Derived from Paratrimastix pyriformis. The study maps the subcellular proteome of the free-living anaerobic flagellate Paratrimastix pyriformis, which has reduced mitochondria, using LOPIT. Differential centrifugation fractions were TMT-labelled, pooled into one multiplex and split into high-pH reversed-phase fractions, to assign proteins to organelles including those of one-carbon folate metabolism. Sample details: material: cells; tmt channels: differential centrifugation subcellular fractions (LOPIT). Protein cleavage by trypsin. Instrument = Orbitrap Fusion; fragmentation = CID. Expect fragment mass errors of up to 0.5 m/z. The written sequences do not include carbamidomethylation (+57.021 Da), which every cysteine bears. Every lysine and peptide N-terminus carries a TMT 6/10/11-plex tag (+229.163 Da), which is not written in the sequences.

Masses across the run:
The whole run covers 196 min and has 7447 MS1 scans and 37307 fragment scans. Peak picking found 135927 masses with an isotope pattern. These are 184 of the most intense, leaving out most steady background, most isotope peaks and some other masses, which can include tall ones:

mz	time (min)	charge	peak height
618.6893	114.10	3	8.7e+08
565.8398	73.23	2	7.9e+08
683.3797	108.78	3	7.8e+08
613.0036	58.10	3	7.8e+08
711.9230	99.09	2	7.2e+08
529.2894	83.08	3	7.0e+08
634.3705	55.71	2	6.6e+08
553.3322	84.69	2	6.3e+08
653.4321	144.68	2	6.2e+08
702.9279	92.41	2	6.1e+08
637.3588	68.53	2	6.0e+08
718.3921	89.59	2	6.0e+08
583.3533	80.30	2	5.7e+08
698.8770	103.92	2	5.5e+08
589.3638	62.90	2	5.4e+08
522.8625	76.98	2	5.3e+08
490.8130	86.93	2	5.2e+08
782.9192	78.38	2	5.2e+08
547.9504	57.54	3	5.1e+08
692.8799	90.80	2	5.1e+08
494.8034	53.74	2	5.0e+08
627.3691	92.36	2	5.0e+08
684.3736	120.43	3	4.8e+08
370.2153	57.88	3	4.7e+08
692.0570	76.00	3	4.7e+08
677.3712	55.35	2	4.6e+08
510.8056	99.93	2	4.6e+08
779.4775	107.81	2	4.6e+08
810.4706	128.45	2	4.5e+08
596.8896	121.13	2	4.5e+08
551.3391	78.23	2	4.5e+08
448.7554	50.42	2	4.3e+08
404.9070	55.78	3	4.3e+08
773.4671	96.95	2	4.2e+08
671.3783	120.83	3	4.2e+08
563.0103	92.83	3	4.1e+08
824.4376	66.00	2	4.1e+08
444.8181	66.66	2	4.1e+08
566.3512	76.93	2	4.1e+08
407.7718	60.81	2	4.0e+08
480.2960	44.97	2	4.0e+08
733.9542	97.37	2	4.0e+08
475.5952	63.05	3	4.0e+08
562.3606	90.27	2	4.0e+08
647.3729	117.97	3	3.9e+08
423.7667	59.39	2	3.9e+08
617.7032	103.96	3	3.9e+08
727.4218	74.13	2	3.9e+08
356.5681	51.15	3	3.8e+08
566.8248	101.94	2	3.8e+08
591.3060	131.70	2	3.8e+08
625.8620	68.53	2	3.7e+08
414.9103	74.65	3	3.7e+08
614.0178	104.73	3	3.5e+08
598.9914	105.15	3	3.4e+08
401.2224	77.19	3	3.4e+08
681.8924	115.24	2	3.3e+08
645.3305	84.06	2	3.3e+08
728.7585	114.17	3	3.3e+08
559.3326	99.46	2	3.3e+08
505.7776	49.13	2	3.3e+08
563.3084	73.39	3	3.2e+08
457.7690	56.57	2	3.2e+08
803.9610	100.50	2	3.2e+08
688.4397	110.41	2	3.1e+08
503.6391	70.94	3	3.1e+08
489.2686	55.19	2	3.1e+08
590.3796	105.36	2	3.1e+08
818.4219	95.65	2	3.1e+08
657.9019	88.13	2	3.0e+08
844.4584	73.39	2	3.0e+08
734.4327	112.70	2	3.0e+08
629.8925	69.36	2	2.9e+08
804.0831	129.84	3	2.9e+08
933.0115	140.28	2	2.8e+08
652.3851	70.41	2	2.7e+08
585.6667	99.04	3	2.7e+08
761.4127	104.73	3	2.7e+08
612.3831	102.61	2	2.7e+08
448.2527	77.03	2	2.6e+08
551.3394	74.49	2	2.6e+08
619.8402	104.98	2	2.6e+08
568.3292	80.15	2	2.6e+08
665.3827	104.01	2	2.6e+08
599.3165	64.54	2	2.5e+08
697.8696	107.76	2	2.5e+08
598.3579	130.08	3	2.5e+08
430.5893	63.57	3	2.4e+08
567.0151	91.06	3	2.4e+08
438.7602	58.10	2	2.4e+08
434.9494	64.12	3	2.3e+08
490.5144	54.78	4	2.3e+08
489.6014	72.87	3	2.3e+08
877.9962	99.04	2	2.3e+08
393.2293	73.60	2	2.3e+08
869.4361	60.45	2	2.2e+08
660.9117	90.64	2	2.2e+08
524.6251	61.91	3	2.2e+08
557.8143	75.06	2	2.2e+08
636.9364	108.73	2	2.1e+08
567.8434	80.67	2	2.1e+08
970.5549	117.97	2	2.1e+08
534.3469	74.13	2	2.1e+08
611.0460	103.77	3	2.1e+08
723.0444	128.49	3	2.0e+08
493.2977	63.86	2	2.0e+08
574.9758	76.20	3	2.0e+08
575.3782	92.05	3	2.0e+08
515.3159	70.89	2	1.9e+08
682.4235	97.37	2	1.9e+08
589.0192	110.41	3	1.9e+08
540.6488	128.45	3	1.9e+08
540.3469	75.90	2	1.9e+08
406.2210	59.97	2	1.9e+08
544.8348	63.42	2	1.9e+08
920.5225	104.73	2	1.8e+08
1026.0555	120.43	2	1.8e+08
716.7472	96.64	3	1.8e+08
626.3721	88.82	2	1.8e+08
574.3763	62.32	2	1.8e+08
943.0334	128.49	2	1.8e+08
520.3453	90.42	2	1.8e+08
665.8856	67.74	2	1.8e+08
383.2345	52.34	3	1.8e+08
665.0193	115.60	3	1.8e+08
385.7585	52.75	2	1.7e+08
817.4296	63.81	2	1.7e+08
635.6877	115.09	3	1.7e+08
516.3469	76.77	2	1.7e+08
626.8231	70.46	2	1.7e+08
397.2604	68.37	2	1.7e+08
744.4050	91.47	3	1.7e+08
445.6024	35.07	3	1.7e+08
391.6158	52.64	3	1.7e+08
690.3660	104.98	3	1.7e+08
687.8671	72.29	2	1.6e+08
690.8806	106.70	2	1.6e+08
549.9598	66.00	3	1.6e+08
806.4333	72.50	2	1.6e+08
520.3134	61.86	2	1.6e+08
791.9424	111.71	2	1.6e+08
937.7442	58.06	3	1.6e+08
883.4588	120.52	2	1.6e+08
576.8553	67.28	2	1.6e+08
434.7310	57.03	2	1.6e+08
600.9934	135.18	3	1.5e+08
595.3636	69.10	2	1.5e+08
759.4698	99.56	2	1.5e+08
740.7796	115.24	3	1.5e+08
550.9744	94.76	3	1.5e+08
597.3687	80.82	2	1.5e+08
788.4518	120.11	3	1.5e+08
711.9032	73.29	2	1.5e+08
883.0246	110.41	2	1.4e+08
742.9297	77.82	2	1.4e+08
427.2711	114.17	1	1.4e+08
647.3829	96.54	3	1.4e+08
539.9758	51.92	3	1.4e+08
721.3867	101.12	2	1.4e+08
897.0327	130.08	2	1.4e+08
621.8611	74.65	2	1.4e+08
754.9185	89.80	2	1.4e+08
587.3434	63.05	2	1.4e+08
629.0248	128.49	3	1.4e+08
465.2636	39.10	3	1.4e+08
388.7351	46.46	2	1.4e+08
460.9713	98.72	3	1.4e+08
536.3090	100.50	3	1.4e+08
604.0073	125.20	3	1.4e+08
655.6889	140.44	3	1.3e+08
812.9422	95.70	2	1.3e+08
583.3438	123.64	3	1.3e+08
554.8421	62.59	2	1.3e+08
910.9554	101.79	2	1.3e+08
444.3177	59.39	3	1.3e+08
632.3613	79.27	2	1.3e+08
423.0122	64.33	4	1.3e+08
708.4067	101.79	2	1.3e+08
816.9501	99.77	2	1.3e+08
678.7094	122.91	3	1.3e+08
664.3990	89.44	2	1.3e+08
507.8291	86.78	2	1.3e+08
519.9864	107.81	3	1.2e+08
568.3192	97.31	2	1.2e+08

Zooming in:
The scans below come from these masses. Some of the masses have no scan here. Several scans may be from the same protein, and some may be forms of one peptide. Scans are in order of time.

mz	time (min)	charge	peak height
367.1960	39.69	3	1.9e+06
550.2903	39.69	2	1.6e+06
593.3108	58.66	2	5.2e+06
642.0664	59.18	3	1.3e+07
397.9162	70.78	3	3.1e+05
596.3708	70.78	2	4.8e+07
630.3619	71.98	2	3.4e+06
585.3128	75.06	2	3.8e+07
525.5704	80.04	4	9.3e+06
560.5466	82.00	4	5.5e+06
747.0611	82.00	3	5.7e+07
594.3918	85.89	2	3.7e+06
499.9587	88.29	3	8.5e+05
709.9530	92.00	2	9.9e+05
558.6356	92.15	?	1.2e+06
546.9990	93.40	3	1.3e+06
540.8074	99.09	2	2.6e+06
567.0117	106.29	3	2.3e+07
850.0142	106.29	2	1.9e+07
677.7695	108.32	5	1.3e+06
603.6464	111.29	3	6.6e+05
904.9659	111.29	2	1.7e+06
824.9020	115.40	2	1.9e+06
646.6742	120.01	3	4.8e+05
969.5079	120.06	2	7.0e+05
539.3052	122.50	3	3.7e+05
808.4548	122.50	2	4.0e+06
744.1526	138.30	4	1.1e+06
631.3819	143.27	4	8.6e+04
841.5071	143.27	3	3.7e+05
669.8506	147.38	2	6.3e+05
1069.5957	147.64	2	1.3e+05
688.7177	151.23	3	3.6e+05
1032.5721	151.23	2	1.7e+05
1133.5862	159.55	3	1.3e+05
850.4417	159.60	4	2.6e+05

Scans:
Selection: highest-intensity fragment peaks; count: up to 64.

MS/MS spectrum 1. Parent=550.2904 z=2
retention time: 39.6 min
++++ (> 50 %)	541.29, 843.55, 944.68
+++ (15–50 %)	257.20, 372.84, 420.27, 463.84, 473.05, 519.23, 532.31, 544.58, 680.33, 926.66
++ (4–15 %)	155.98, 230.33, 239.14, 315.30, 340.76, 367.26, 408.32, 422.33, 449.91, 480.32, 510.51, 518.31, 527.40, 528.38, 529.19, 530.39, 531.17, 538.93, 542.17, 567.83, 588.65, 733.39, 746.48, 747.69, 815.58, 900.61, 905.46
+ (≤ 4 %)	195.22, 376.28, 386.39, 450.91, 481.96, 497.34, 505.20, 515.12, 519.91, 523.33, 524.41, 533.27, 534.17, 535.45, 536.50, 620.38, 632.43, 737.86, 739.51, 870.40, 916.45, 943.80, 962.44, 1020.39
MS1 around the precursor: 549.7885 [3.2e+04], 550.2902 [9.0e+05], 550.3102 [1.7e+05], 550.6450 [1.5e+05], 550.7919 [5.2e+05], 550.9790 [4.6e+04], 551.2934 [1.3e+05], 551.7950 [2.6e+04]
Peptide candidates:
1. HLAEYTH (95%)
Fragment assignments:
| m/z | ion |
|---|---|
| 155.98 | y1 |
| 239.14 | y2-H2O |
| 257.20 | y2 |
| 367.26 | b1 |
| 420.27 | y3 |
| 422.33 | b5++ |
| 473.05 | b6++ |
| 480.32 | b2 |
| 523.33 | a3 |
| 541.29 | precursor-H2O++ |
| 620.38 | y5 |
| 680.33 | b4 |
| 733.39 | y6 |
| 843.55 | b5 |
| 944.68 | b6 |

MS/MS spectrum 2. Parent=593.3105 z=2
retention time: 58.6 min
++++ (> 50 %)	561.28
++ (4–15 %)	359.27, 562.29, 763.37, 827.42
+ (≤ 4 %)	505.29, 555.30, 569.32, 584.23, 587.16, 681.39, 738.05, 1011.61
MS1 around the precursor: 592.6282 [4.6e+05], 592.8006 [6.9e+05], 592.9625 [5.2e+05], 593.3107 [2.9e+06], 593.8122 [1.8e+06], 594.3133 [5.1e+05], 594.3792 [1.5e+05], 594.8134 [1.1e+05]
Peptide candidates:
1. M[Oxidation]TYADAIR (90%)
Fragment assignments:
| m/z | ion |
|---|---|
| 359.27 | y3 |
| 584.23 | precursor-H2O++ |
| 827.42 | b5 |
| 1011.61 | b7 |

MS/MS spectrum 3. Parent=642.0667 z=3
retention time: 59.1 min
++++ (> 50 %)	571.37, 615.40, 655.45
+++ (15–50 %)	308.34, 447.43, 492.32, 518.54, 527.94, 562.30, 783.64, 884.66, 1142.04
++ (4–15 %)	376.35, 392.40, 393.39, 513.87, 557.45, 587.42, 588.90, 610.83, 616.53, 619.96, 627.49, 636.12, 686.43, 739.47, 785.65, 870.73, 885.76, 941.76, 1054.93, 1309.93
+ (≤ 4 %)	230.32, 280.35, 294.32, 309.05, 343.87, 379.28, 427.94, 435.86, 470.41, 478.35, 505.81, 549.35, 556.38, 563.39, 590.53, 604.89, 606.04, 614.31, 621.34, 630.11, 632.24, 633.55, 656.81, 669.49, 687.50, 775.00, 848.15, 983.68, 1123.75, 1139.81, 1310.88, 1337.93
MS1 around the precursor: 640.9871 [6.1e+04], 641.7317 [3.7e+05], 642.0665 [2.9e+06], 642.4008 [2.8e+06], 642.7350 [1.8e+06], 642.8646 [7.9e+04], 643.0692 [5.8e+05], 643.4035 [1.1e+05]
Peptide candidates:
1. KPTPTASPAPAAK (99%)
Fragment assignments:
| m/z | ion |
|---|---|
| 294.32 | b1++ |
| 308.34 | y4++ |
| 376.35 | y1 |
| 392.40 | y6++ |
| 393.39 | b3++ |
| 435.86 | y7++ |
| 447.43 | y2 |
| 492.32 | b5++ |
| 518.54 | y3 |
| 527.94 | b6++ |
| 562.30 | b7-H2O++ or y10-NH3++ |
| 571.37 | b7++ |
| 587.42 | b1 |
| 615.40 | y4 |
| 616.53 | y4 isotope |
| 619.96 | b8++ |
| 655.45 | b9++ |
| 686.43 | y5 |
| 687.50 | y5 isotope |
| 739.47 | b11++ |
| 775.00 | b12++ |
| 783.64 | y6 |
| 785.65 | b3 |
| 870.73 | y7 |
| 941.76 | y8 |
| 983.68 | b5 |
| 1054.93 | b6 |
| 1123.75 | b7-H2O |
| 1139.81 | y10 |
| 1142.04 | b7 |
| 1309.93 | b9 |
| 1310.88 | b9 isotope |
| 1337.93 | y12 |

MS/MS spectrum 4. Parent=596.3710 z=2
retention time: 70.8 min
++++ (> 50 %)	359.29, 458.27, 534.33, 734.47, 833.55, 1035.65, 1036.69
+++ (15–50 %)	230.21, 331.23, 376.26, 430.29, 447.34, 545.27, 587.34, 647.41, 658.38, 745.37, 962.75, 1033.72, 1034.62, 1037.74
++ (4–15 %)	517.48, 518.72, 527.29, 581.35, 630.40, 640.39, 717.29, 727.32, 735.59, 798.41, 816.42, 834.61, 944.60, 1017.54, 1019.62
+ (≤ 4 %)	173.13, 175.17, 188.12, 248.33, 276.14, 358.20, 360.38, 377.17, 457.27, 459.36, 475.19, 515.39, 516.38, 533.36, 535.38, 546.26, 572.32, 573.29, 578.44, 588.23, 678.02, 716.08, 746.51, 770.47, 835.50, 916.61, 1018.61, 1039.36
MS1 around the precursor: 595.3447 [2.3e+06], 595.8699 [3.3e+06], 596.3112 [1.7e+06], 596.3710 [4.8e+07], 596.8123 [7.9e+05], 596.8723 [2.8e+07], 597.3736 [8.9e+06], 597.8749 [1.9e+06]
Peptide candidates:
1. EVSLSAK (99%)
Fragment assignments:
| m/z | ion |
|---|---|
| 331.23 | a1 |
| 358.20 | y1-H2O |
| 359.29 | b1 |
| 360.38 | b1 isotope |
| 376.26 | y1 |
| 377.17 | y1 isotope |
| 430.29 | a2 or y2-NH3 |
| 447.34 | y2 |
| 458.27 | b2 |
| 459.36 | b2 isotope |
| 527.29 | b3-H2O |
| 534.33 | y3 |
| 535.38 | y3 isotope |
| 545.27 | b3 |
| 546.26 | b3 isotope |
| 587.34 | precursor-H2O++ |
| 640.39 | b4-H2O |
| 647.41 | y4 |
| 658.38 | b4 |
| 727.32 | b5-H2O |
| 734.47 | y5 |
| 735.59 | y5 isotope |
| 745.37 | b5 |
| 746.51 | b5 isotope |
| 798.41 | b6-H2O |
| 816.42 | b6 |
| 833.55 | y6 |
| 834.61 | y6 isotope |

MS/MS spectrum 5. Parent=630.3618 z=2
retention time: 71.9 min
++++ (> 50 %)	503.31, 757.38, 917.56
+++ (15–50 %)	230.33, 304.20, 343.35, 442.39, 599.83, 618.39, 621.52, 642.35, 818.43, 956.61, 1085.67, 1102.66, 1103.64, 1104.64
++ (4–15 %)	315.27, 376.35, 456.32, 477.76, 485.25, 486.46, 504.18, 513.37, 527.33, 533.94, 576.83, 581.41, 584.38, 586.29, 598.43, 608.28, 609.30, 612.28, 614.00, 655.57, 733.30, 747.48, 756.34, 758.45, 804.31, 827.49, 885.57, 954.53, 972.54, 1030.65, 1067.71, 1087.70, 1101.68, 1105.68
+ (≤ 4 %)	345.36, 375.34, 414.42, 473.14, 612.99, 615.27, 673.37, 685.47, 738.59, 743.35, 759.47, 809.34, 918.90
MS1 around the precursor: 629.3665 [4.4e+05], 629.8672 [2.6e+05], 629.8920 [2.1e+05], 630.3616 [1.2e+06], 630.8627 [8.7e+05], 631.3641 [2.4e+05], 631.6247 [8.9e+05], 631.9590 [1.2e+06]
Peptide candidates:
1. LVAEDQSLR (99%)
Fragment assignments:
| m/z | ion |
|---|---|
| 315.27 | a1 |
| 343.35 | b1 |
| 375.34 | y3 |
| 414.42 | a2 |
| 442.39 | b2 |
| 503.31 | y4 |
| 504.18 | y4 isotope |
| 513.37 | b3 |
| 618.39 | y5 |
| 621.52 | precursor-H2O++ |
| 642.35 | b4 |
| 747.48 | y6 |
| 757.38 | b5 |
| 758.45 | b5 isotope |
| 818.43 | y7 |
| 885.57 | b6 |
| 917.56 | y8 |
| 954.53 | b7-H2O |
| 972.54 | b7 |
| 1067.71 | b8-H2O |
| 1085.67 | b8 |

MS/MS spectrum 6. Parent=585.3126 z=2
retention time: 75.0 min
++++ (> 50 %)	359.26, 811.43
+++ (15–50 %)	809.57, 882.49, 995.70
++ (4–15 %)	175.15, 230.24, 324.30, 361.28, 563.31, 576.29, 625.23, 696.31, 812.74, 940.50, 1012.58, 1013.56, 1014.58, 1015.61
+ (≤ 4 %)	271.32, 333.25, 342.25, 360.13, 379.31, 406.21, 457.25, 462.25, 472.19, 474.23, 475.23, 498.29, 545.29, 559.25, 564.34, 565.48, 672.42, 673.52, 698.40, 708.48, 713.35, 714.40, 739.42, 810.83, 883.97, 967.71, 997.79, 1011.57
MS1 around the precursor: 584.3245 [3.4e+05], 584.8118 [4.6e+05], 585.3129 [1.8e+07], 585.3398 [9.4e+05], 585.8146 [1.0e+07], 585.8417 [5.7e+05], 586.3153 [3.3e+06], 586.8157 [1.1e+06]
Compared with scan 2, this peptide measures about 16.00 Da lighter. The peaks in common include that scan's y3. Shifted by that mass: that scan's b5 to 811.43, b7 to 995.70.
Peptide candidates:
1. MTYADAIR (99%)
Fragment assignments:
| m/z | ion |
|---|---|
| 175.15 | y1 |
| 271.32 | y2-NH3 |
| 333.25 | a1 |
| 342.25 | y3-NH3 |
| 359.26 | y3 |
| 360.13 | y3 isotope |
| 361.28 | b1 |
| 462.25 | b2 |
| 545.29 | y5 |
| 576.29 | precursor-H2O++ |
| 625.23 | b3 |
| 696.31 | b4 |
| 708.48 | y6 |
| 809.57 | y7 |
| 811.43 | b5 |
| 882.49 | b6 |
| 995.70 | b7 |

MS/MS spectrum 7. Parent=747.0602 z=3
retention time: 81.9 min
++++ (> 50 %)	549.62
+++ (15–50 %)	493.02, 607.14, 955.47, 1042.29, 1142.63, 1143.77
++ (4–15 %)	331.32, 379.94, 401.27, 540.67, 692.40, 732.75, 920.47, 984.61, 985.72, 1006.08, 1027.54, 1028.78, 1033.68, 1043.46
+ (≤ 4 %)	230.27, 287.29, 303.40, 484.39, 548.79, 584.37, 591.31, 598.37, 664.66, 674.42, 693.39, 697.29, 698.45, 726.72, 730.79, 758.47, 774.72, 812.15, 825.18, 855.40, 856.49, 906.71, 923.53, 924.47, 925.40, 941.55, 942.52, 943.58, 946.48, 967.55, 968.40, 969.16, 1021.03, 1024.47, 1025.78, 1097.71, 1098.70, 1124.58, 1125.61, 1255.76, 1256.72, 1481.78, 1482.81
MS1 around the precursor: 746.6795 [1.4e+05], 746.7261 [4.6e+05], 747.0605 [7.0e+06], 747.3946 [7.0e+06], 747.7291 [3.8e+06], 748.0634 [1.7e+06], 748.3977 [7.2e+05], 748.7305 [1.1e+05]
Peptide candidates:
1. TPYTYGDDIPEKPER (99%)
Fragment assignments:
| m/z | ion |
|---|---|
| 303.40 | a1 |
| 331.32 | b1 |
| 379.94 | y4++ |
| 401.27 | y3 |
| 493.02 | y6++ |
| 549.62 | y7++ |
| 591.31 | b3 |
| 607.14 | y8++ |
| 692.40 | b4 |
| 732.75 | b11-H2O++ or b11-NH3++ |
| 825.18 | y12++ |
| 906.71 | y13++ |
| 920.47 | b12++ |
| 955.47 | y14++ |
| 984.61 | y6 |
| 985.72 | y6 isotope |
| 1027.54 | b7 |
| 1097.71 | y7 |
| 1142.63 | b8 |
| 1255.76 | b9 |
| 1256.72 | b9 isotope |
| 1481.78 | b11 |

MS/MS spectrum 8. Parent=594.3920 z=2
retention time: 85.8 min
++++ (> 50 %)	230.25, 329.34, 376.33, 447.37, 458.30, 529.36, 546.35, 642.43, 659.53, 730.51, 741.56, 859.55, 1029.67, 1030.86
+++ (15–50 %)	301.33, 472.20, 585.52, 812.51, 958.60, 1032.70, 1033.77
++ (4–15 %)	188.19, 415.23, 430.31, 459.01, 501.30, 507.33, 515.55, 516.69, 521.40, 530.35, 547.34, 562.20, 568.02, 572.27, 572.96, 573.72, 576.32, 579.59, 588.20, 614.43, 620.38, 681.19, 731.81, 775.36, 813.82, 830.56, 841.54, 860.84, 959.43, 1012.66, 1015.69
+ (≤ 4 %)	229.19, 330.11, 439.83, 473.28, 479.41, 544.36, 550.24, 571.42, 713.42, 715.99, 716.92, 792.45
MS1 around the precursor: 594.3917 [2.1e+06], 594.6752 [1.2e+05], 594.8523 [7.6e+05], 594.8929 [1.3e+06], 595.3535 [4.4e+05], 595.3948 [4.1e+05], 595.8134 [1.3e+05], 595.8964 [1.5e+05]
Peptide candidates:
1. VEAIVAK (99%)
Fragment assignments:
| m/z | ion |
|---|---|
| 301.33 | a1 |
| 329.34 | b1 |
| 376.33 | y1 |
| 430.31 | a2 or y2-NH3 |
| 447.37 | y2 |
| 458.30 | b2 |
| 501.30 | a3 |
| 529.36 | b3 |
| 530.35 | b3 isotope |
| 546.35 | y3 |
| 547.34 | y3 isotope |
| 585.52 | precursor-H2O++ |
| 614.43 | a4 |
| 642.43 | b4 |
| 659.53 | y4 |
| 730.51 | y5 |
| 741.56 | b5 |
| 812.51 | b6 |
| 841.54 | y6-H2O |
| 859.55 | y6 |

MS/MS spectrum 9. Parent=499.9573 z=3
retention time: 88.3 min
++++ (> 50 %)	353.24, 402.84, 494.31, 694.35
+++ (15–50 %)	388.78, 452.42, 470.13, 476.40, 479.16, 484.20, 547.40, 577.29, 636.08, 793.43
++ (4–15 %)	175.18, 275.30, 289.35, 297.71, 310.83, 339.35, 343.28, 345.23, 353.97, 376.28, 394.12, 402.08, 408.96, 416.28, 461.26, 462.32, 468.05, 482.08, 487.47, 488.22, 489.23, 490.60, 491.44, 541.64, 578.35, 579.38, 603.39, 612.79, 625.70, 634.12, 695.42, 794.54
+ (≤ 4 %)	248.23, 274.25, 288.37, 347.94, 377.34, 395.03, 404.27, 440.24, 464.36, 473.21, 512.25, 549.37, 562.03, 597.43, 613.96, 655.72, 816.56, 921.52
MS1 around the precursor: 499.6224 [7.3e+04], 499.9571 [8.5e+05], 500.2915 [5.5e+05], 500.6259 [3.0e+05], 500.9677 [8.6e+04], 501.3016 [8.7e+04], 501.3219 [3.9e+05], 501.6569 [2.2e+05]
Peptide candidates:
1. IPHQVFMAAVR (99%)
Fragment assignments:
| m/z | ion |
|---|---|
| 175.18 | y1 |
| 289.35 | b3++ |
| 343.28 | b1 |
| 345.23 | y3 |
| 353.24 | b4++ |
| 402.84 | b5++ |
| 416.28 | y4 |
| 440.24 | b2 |
| 461.26 | y8++ |
| 476.40 | b6++ |
| 494.31 | precursor-H2O+++ |
| 547.40 | y5 |
| 549.37 | a3 |
| 577.29 | b8++ or b3 |
| 612.79 | b9++ |
| 694.35 | y6 |
| 695.42 | y6 isotope |
| 793.43 | y7 |
| 794.54 | y7 isotope |
| 921.52 | y8 |

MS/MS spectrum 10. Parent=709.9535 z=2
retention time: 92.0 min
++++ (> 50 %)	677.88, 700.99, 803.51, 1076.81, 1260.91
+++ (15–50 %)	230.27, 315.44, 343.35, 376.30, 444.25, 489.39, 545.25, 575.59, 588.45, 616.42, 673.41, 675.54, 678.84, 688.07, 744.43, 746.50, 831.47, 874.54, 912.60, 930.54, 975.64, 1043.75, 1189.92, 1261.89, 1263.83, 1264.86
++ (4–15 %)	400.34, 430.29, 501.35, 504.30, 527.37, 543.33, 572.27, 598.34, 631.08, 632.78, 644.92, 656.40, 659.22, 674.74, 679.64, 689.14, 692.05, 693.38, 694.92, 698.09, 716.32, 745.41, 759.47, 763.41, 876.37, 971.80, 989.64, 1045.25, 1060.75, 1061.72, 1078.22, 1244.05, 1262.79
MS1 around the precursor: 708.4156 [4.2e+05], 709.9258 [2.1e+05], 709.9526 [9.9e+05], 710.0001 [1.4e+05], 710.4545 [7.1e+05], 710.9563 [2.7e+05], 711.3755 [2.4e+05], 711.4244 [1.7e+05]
Peptide candidates:
1. LTTAGASVLK (99%)
Fragment assignments:
| m/z | ion |
|---|---|
| 343.35 | b1 |
| 376.30 | y1 |
| 444.25 | b2 |
| 489.39 | y2 |
| 527.37 | b3-H2O |
| 545.25 | b3 |
| 588.45 | y3 |
| 598.34 | b4-H2O |
| 616.42 | b4 |
| 673.41 | b5 |
| 675.54 | y4 |
| 700.99 | precursor-H2O++ |
| 744.43 | b6 |
| 745.41 | b6 isotope |
| 746.50 | y5 |
| 803.51 | y6 |
| 831.47 | b7 |
| 874.54 | y7 |
| 912.60 | b8-H2O |
| 930.54 | b8 |
| 975.64 | y8 |
| 1043.75 | b9 |
| 1076.81 | y9 |

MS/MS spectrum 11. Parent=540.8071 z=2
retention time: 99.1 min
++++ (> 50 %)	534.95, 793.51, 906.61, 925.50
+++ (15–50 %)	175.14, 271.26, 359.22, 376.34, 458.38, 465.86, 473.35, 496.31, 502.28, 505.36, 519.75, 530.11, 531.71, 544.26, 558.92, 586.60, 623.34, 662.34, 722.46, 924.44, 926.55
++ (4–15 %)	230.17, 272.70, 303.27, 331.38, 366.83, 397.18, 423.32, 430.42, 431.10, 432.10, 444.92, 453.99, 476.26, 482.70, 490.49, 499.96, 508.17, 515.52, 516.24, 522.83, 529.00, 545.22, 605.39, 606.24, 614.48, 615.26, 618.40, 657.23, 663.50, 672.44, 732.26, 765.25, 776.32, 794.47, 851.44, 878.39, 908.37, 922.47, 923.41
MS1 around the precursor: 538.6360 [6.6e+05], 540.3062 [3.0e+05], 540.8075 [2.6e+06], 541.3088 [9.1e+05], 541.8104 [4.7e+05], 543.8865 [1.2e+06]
Peptide candidates:
1. EVFGMLR (99%)
Fragment assignments:
| m/z | ion |
|---|---|
| 175.14 | y1 |
| 271.26 | y2-NH3 |
| 331.38 | a1 |
| 359.22 | b1 |
| 430.42 | a2 |
| 458.38 | b2 |
| 476.26 | y4 |
| 531.71 | precursor-H2O++ |
| 605.39 | b3 |
| 623.34 | y5 |
| 662.34 | b4 |
| 663.50 | b4 isotope |
| 722.46 | y6 |
| 793.51 | b5 |
| 794.47 | b5 isotope |
| 906.61 | b6 |

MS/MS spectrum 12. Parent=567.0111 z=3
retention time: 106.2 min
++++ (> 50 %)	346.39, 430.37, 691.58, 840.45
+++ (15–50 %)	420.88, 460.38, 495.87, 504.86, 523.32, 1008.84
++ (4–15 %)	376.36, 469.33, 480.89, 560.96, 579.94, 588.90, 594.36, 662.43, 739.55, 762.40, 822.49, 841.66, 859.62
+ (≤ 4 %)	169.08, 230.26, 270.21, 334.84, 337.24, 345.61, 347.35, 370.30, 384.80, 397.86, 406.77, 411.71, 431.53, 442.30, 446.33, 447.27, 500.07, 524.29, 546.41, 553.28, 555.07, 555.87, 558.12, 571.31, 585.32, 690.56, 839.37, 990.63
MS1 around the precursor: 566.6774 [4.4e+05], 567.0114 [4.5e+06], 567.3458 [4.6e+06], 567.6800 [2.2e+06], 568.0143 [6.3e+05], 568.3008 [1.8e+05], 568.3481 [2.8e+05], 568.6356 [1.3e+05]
Peptide candidates:
1. LVEPATPAPAFK (99%)
Fragment assignments:
| m/z | ion |
|---|---|
| 346.39 | y4++ |
| 376.36 | y1 |
| 420.88 | b6++ |
| 430.37 | y6++ |
| 460.38 | b7-H2O++ |
| 469.33 | b7++ |
| 480.89 | y7++ |
| 495.87 | b8-H2O++ |
| 504.86 | b8++ |
| 523.32 | y2 |
| 524.29 | y2 isotope |
| 555.87 | y9-H2O++ |
| 571.31 | b3 |
| 579.94 | b10-H2O++ |
| 588.90 | b10++ |
| 594.36 | y3 |
| 662.43 | b11++ |
| 691.58 | y4 |
| 739.55 | b5 |
| 762.40 | y5 |
| 822.49 | b6-H2O |
| 840.45 | b6 |
| 859.62 | y6 |
| 990.63 | b8-H2O |
| 1008.84 | b8 |

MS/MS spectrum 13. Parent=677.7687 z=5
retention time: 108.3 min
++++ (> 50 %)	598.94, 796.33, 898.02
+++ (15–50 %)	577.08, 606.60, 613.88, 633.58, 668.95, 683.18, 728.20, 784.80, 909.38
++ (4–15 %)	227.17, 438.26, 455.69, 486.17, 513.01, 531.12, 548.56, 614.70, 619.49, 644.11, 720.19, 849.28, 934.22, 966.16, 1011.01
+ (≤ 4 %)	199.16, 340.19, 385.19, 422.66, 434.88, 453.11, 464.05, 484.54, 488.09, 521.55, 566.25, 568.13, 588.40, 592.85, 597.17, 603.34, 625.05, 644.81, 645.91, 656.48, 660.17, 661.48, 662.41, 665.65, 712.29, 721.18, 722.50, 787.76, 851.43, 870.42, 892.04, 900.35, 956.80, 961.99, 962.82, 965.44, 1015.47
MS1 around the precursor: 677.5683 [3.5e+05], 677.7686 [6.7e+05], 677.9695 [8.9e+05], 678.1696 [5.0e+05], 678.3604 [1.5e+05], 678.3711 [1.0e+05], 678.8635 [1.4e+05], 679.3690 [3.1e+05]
Peptide candidates:
1. AHFGAGRPELVPEPELVEMAGVRPEPITR at M+1 (99%)
Fragment assignments:
| m/z | ion |
|---|---|
| 434.88 | y7++ |
| 438.26 | b2 |
| 484.54 | y8++ |
| 486.17 | y4 |
| 513.01 | y9++ |
| 548.56 | y10++ |
| 577.08 | b9++ |
| 598.94 | y16+++ |
| 606.60 | b15+++ |
| 613.88 | y11++ |
| 633.58 | b10++ |
| 683.18 | b11++ |
| 712.29 | y6 |
| 728.20 | y13++ |
| 784.80 | y14++ |
| 796.33 | b13++ |
| 849.28 | y15++ |
| 909.38 | b15++ |
| 965.44 | b16++ |
| 1011.01 | y18++ |

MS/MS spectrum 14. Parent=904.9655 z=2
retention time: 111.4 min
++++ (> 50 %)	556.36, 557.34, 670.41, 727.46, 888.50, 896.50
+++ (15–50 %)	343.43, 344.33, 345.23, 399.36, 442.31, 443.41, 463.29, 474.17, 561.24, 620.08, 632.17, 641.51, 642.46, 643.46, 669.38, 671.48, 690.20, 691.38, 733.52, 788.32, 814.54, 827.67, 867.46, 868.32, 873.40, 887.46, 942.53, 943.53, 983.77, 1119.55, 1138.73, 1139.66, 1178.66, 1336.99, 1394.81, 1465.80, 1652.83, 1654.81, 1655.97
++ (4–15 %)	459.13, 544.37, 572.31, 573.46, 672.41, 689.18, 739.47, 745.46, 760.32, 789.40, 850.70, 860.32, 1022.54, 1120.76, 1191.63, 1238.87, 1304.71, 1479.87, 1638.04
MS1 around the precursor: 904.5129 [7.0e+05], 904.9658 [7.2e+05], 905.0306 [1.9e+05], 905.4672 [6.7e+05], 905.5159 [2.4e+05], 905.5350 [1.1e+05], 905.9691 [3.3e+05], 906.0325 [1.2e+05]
Peptide candidates:
1. DESAGVDSEAILFAR (99%)
Fragment assignments:
| m/z | ion |
|---|---|
| 474.17 | b2 |
| 561.24 | b3 |
| 632.17 | b4 |
| 689.18 | b5 |
| 690.20 | y6 |
| 691.38 | y6 isotope |
| 760.32 | a6 |
| 788.32 | b6 |
| 789.40 | b6 isotope |
| 1119.55 | b9 |

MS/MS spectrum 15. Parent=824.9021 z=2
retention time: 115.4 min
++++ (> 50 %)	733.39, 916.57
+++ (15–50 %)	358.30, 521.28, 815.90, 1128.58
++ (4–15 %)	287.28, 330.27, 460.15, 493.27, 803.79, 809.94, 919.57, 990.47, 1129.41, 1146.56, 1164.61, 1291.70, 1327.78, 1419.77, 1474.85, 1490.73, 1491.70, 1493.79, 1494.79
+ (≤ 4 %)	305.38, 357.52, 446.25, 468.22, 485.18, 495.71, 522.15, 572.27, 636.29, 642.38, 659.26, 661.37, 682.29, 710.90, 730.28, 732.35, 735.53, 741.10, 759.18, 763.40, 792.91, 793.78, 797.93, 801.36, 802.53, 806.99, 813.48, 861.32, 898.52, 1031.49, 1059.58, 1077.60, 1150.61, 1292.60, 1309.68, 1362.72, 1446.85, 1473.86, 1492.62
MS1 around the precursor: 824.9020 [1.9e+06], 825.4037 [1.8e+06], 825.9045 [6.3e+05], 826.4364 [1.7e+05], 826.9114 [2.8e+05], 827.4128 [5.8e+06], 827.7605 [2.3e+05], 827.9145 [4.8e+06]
Peptide candidates:
1. GAYPDWASSYFR (99%)
Fragment assignments:
| m/z | ion |
|---|---|
| 287.28 | b1 |
| 330.27 | a2 |
| 358.30 | b2 |
| 468.22 | y3-NH3 |
| 493.27 | a3 |
| 521.28 | b3 |
| 522.15 | b3 isotope |
| 642.38 | y5-NH3 |
| 659.26 | y5 |
| 730.28 | y6 |
| 733.39 | b5 |
| 815.90 | precursor-H2O++ |
| 898.52 | y7-H2O |
| 916.57 | y7 |
| 919.57 | b6 |
| 990.47 | b7 |
| 1031.49 | y8 |
| 1059.58 | b8-H2O |
| 1077.60 | b8 |
| 1128.58 | y9 |
| 1129.41 | y9 isotope |
| 1146.56 | b9-H2O |
| 1164.61 | b9 |
| 1291.70 | y10 |
| 1292.60 | y10 isotope |
| 1309.68 | b10-H2O |
| 1327.78 | b10 |
| 1362.72 | y11 |
| 1474.85 | b11 |

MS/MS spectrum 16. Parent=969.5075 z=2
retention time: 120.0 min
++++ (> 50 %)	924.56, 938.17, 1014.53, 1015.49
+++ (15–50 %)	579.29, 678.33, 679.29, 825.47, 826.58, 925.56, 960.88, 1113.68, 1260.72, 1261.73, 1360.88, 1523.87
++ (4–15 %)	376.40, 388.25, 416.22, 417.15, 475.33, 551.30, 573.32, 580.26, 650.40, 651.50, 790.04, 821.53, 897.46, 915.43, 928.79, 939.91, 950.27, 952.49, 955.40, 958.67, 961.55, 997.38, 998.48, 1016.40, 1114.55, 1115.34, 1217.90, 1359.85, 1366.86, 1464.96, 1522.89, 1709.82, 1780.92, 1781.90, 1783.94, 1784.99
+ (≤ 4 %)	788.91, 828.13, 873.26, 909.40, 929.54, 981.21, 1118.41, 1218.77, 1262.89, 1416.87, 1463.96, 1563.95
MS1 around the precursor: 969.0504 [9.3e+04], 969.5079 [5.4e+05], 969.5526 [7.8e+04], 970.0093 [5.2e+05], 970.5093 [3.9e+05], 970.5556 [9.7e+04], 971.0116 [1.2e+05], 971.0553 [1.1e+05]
Peptide candidates:
1. WYVFVPQSEGQVNR (99%)
Fragment assignments:
| m/z | ion |
|---|---|
| 416.22 | b1 |
| 417.15 | b1 isotope |
| 551.30 | a2 |
| 573.32 | y5 |
| 579.29 | b2 |
| 580.26 | b2 isotope |
| 650.40 | a3 |
| 678.33 | b3 |
| 825.47 | b4 |
| 924.56 | b5 |
| 1014.53 | y9 |
| 1015.49 | y9 isotope |
| 1113.68 | y10 |
| 1114.55 | y10 isotope |
| 1260.72 | y11 |
| 1359.85 | y12 |

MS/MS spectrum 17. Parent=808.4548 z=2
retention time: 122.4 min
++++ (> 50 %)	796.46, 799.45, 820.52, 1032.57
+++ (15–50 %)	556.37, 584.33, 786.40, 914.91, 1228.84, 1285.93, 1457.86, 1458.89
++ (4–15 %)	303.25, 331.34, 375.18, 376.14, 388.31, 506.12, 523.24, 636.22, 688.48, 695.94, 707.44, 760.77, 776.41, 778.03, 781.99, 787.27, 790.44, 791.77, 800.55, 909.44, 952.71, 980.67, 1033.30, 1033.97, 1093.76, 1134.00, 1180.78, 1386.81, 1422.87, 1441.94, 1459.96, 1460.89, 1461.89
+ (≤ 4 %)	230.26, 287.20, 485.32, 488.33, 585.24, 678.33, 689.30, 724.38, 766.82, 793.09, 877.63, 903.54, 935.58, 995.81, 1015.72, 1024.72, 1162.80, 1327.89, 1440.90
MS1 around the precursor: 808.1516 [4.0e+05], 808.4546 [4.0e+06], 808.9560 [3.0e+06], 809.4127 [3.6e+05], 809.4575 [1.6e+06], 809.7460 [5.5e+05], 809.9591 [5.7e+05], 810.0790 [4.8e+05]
Peptide candidates:
1. TGPVPDLALSFGGR (99%)
Fragment assignments:
| m/z | ion |
|---|---|
| 303.25 | a1 |
| 331.34 | b1 |
| 388.31 | b2 |
| 485.32 | b3 |
| 523.24 | y5 |
| 556.37 | a4 |
| 584.33 | b4 |
| 585.24 | b4 isotope |
| 707.44 | y7 |
| 796.46 | b6 |
| 799.45 | precursor-H2O++ |
| 820.52 | y8 |
| 909.44 | b7 |
| 935.58 | y9 |
| 952.71 | a8 |
| 980.67 | b8 |
| 1032.57 | y10 |
| 1093.76 | b9 |
| 1162.80 | b10-H2O |
| 1180.78 | b10 |
| 1228.84 | y12 |
| 1285.93 | y13 |
| 1327.89 | b11 |
| 1441.94 | b13 |

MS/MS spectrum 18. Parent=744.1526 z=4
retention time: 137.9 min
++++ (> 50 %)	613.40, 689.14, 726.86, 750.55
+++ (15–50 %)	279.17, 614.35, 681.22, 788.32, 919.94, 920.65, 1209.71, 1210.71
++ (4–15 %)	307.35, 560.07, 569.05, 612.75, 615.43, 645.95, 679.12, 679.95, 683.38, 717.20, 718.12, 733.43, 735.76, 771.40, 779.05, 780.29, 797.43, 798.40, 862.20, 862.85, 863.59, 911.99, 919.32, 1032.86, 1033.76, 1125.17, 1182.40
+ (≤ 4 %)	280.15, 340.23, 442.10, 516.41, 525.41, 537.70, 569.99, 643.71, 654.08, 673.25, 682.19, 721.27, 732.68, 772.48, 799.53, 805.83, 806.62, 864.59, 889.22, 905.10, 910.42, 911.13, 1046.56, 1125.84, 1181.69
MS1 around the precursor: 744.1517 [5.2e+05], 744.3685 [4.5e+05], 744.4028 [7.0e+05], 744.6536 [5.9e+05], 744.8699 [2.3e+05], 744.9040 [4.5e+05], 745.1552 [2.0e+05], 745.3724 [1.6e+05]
Peptide candidates:
1. MLTQYHDEIHLLNPEIALPPRPF (99%)
Fragment assignments:
| m/z | ion |
|---|---|
| 516.41 | y4 |
| 560.07 | b7++ |
| 613.40 | y5 |
| 614.35 | y5 isotope |
| 681.22 | b9++ |
| 689.14 | b15+++ |
| 726.86 | b16+++ or y6 |
| 750.55 | b17+++ |
| 862.85 | b12++ |
| 919.94 | b13++ or y16-H2O++ |
| 1032.86 | b15++ |

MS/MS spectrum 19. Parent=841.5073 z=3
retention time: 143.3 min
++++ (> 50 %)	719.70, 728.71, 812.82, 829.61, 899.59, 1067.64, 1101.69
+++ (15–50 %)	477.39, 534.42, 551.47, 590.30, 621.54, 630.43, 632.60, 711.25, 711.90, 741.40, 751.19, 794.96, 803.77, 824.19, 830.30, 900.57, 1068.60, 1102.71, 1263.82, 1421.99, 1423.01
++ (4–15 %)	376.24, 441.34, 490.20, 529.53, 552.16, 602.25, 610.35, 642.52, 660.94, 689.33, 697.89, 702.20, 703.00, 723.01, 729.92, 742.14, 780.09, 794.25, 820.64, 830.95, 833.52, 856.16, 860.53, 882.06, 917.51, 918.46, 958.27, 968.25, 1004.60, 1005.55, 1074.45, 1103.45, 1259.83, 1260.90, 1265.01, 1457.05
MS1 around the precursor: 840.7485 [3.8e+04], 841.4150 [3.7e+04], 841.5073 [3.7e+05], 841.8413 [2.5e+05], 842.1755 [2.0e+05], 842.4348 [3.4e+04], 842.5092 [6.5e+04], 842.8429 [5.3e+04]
Peptide candidates:
1. SLVLVASPAPVGTPSPMVLTK (99%)
Fragment assignments:
| m/z | ion |
|---|---|
| 376.24 | y1 |
| 477.39 | y2 |
| 529.53 | b3 |
| 551.47 | y8++ |
| 590.30 | y3 |
| 621.54 | y10-H2O++ |
| 630.43 | y10++ |
| 632.60 | b11++ |
| 642.52 | b4 |
| 660.94 | b12++ |
| 689.33 | y4 |
| 711.90 | b13++ |
| 728.71 | y12++ |
| 741.40 | b5 |
| 751.19 | b14-H2O++ |
| 803.77 | b15++ |
| 812.82 | y14++ |
| 820.64 | y5 |
| 856.16 | y15++ |
| 899.59 | b7 |
| 900.57 | b7 isotope |
| 917.51 | y6 or b17++ |
| 958.27 | b18-H2O++ |
| 1004.60 | y7 |
| 1067.64 | b9 |
| 1068.60 | b9 isotope |
| 1074.45 | b20++ |
| 1101.69 | y8 |
| 1102.71 | y8 isotope |
| 1259.83 | y10 |
| 1260.90 | y10 isotope |
| 1263.82 | b11 |
| 1265.01 | b11 isotope |
| 1421.99 | b13 |
| 1423.01 | b13 isotope |

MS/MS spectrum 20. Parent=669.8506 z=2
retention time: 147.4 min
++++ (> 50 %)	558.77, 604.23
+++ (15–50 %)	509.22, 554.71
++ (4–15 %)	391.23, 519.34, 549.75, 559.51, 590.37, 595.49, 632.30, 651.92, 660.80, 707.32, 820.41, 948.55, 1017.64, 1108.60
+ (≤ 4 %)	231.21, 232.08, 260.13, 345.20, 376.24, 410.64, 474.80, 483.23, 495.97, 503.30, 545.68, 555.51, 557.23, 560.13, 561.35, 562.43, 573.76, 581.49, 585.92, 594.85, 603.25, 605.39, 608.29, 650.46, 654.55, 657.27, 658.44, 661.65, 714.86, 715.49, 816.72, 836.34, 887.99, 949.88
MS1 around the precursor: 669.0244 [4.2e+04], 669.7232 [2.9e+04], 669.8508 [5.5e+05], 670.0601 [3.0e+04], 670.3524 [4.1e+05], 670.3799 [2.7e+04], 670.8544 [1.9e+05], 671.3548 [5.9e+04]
Peptide candidates:
1. DGTGFLQCVL (99%)
Fragment assignments:
| m/z | ion |
|---|---|
| 231.21 | y2 |
| 391.23 | y3 |
| 519.34 | y4 |
| 632.30 | y5 |
| 660.80 | precursor-H2O++ |
| 707.32 | b5 |
| 820.41 | b6 |
| 948.55 | b7 |
| 1108.60 | b8 |

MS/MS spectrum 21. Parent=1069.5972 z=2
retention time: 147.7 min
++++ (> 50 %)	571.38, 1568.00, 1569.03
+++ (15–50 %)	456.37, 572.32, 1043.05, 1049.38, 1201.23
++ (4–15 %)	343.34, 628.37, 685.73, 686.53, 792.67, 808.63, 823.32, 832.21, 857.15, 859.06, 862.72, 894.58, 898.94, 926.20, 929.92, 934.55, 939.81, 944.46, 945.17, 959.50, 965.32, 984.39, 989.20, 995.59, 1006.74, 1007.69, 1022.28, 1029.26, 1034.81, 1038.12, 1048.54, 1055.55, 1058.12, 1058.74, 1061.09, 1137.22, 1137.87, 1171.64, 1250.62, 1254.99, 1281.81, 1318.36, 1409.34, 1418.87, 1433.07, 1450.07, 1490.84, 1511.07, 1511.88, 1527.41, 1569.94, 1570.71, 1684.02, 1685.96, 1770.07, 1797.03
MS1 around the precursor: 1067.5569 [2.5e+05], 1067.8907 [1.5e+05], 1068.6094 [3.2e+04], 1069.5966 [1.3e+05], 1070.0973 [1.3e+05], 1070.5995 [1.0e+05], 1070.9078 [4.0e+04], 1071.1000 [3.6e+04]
Peptide candidates:
1. LLN[Deamidated]GPVLEAGSPLGALACR (65%)
Fragment assignments:
| m/z | ion |
|---|---|
| 343.34 | b1 |
| 456.37 | b2 |
| 571.38 | b3 |
| 572.32 | b3 isotope |
| 628.37 | b4 |
| 898.94 | y18++ |
| 944.46 | y9 |
| 984.39 | y10-NH3 |
| 1048.54 | b8-H2O |
| 1049.38 | b8-NH3 |
| 1055.55 | y11-NH3 |
| 1137.87 | b9 |
| 1281.81 | b11 |
| 1511.07 | y15 |
| 1511.88 | y15 isotope |
| 1568.00 | y16 |

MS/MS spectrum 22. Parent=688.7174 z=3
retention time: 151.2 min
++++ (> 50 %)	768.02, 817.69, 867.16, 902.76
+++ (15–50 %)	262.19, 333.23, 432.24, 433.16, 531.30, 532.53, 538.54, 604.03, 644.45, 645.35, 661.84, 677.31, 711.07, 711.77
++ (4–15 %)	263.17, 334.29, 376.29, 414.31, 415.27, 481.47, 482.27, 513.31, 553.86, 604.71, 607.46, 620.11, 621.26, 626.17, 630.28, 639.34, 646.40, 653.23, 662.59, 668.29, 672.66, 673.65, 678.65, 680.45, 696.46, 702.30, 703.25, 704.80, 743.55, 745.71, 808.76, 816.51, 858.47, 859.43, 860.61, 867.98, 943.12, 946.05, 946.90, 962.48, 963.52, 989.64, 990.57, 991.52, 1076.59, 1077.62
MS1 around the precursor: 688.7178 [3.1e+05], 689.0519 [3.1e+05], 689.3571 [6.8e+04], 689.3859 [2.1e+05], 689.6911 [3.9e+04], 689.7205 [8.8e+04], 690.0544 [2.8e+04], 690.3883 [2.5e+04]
Peptide candidates:
1. LGASGSPYLMDVLVVASR (99%)
Fragment assignments:
| m/z | ion |
|---|---|
| 262.19 | y2 |
| 333.23 | y3 |
| 414.31 | y4-H2O |
| 415.27 | y4-NH3 |
| 432.24 | y4 |
| 513.31 | y5-H2O |
| 531.30 | y5 |
| 538.54 | b9++ |
| 604.03 | b10++ |
| 644.45 | y6 |
| 661.84 | b11++ |
| 702.30 | b6 |
| 711.07 | b12++ |
| 743.55 | y7 |
| 858.47 | y8 |
| 962.48 | b8 |
| 963.52 | b8 isotope |
| 989.64 | y9 |

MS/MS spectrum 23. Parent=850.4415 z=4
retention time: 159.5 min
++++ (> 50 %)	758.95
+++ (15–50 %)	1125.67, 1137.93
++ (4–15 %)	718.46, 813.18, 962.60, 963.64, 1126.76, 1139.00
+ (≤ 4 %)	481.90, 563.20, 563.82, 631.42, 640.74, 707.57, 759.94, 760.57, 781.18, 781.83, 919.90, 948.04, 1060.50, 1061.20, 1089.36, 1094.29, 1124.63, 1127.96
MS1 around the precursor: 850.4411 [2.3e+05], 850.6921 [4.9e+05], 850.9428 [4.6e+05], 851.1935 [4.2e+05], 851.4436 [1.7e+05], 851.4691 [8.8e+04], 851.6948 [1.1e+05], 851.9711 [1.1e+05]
Peptide candidates:
1. VLFEMLYPGPQGPGPALAPWSGDRDELTR (90%)
Fragment assignments:
| m/z | ion |
|---|---|
| 707.57 | y20+++ |
| 718.46 | b4 |
| 758.95 | y22+++ |
| 813.18 | y23+++ |
| 919.90 | y17++ |
| 962.60 | b6 |
| 963.64 | b6 isotope |
| 1060.50 | y20++ |
| 1125.67 | b7 |
| 1126.76 | b7 isotope |
| 1137.93 | y22++ |

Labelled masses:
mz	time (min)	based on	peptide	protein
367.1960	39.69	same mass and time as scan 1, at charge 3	HLAEYTH	asparagine--tRNA ligase (A0ABQ8UDE5)
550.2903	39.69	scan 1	HLAEYTH	asparagine--tRNA ligase (A0ABQ8UDE5)
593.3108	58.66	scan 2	M[Oxidation]TYADAIR	asparagine--tRNA ligase (A0ABQ8UDE5)
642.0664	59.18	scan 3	KPTPTASPAPAAK	asparagine--tRNA ligase (A0ABQ8UDE5)
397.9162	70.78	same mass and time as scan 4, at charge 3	EVSLSAK	asparagine--tRNA ligase (A0ABQ8UDE5)
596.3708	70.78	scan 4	EVSLSAK	asparagine--tRNA ligase (A0ABQ8UDE5)
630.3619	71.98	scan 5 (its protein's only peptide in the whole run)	LVAEDQSLR	Uncharacterized protein (A0ABQ8U5Q3) (rests on one peptide)
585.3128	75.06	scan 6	MTYADAIR	asparagine--tRNA ligase (A0ABQ8UDE5)
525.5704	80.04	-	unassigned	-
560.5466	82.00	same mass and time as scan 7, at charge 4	TPYTYGDDIPEKPER	asparagine--tRNA ligase (A0ABQ8UDE5)
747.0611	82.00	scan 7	TPYTYGDDIPEKPER	asparagine--tRNA ligase (A0ABQ8UDE5)
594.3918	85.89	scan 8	VEAIVAK	Ufm1-specific protease 2 (A0ABQ8USA4)
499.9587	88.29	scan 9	IPHQVFMAAVR	UBR-type domain-containing protein (A0ABQ8UDN7)
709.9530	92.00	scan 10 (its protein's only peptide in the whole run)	LTTAGASVLK	P protein (A0ABQ8U9I5) (rests on one peptide)
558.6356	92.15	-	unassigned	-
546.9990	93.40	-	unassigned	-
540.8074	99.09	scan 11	EVFGMLR	UBR-type domain-containing protein (A0ABQ8UDN7)
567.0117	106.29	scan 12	LVEPATPAPAFK	asparagine--tRNA ligase (A0ABQ8UDE5)
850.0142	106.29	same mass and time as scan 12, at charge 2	LVEPATPAPAFK	asparagine--tRNA ligase (A0ABQ8UDE5)
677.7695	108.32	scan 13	AHFGAGRPELVPEPELVEMAGVRPEPITR at M+1	UBR-type domain-containing protein (A0ABQ8UDN7)
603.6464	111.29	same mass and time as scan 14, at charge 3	DESAGVDSEAILFAR	UBR-type domain-containing protein (A0ABQ8UDN7)
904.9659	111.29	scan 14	DESAGVDSEAILFAR	UBR-type domain-containing protein (A0ABQ8UDN7)
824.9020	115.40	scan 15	GAYPDWASSYFR	Vacuolar membrane protease (A0ABQ8U994)
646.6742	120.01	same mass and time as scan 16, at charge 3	WYVFVPQSEGQVNR	Vacuolar membrane protease (A0ABQ8U994)
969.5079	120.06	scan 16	WYVFVPQSEGQVNR	Vacuolar membrane protease (A0ABQ8U994)
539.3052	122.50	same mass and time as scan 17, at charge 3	TGPVPDLALSFGGR	Ufm1-specific protease 2 (A0ABQ8USA4)
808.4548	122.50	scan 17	TGPVPDLALSFGGR	Ufm1-specific protease 2 (A0ABQ8USA4)
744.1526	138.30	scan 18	MLTQYHDEIHLLNPEIALPPRPF	asparagine--tRNA ligase (A0ABQ8UDE5)
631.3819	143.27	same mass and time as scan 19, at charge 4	SLVLVASPAPVGTPSPMVLTK	Ufm1-specific protease 2 (A0ABQ8USA4)
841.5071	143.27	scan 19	SLVLVASPAPVGTPSPMVLTK	Ufm1-specific protease 2 (A0ABQ8USA4)
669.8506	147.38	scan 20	DGTGFLQCVL	asparagine--tRNA ligase (A0ABQ8UDE5)
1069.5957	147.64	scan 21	LLN[Deamidated]GPVLEAGSPLGALACR (uncertain)	UBR-type domain-containing protein (A0ABQ8UDN7), if the peptide is right
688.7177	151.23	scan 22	LGASGSPYLMDVLVVASR	Ufm1-specific protease 2 (A0ABQ8USA4)
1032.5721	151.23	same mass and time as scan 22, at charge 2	LGASGSPYLMDVLVVASR	Ufm1-specific protease 2 (A0ABQ8USA4)
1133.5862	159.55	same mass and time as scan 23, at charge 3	VLFEMLYPGPQGPGPALAPWSGDRDELTR	UBR-type domain-containing protein (A0ABQ8UDN7)
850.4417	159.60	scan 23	VLFEMLYPGPQGPGPALAPWSGDRDELTR	UBR-type domain-containing protein (A0ABQ8UDN7)

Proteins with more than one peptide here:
- Scans 1, 2, 3, 4, 6, 7, 12, 18 and 20: 8 peptides of asparagine--tRNA ligase (PAPYR_7293, A0ABQ8UDE5). These scans cover residues 58-64, 81-93, 100-111, 146-155, 322-328, 356-378, 381-388 and 403-417 of its 540 residues.
- Scans 8, 17, 19 and 22: 4 peptides of Ufm1-specific protease 2 (PAPYR_4349, A0ABQ8USA4). These scans cover residues 145-158, 192-230 and 605-611 of its 639 residues.
- Scans 9, 11, 13, 14 and 23: 5 peptides of UBR-type domain-containing protein (PAPYR_8638, A0ABQ8UDN7). These scans cover residues 325-331, 936-964, 1024-1034, 1132-1146 and 1549-1577 of its 2080 residues. Scan 21 may belong here too.
- Scans 15 and 16: 2 peptides of Vacuolar membrane protease (PAPYR_10129, A0ABQ8U994). These scans cover residues 867-880 and 956-967 of its 984 residues.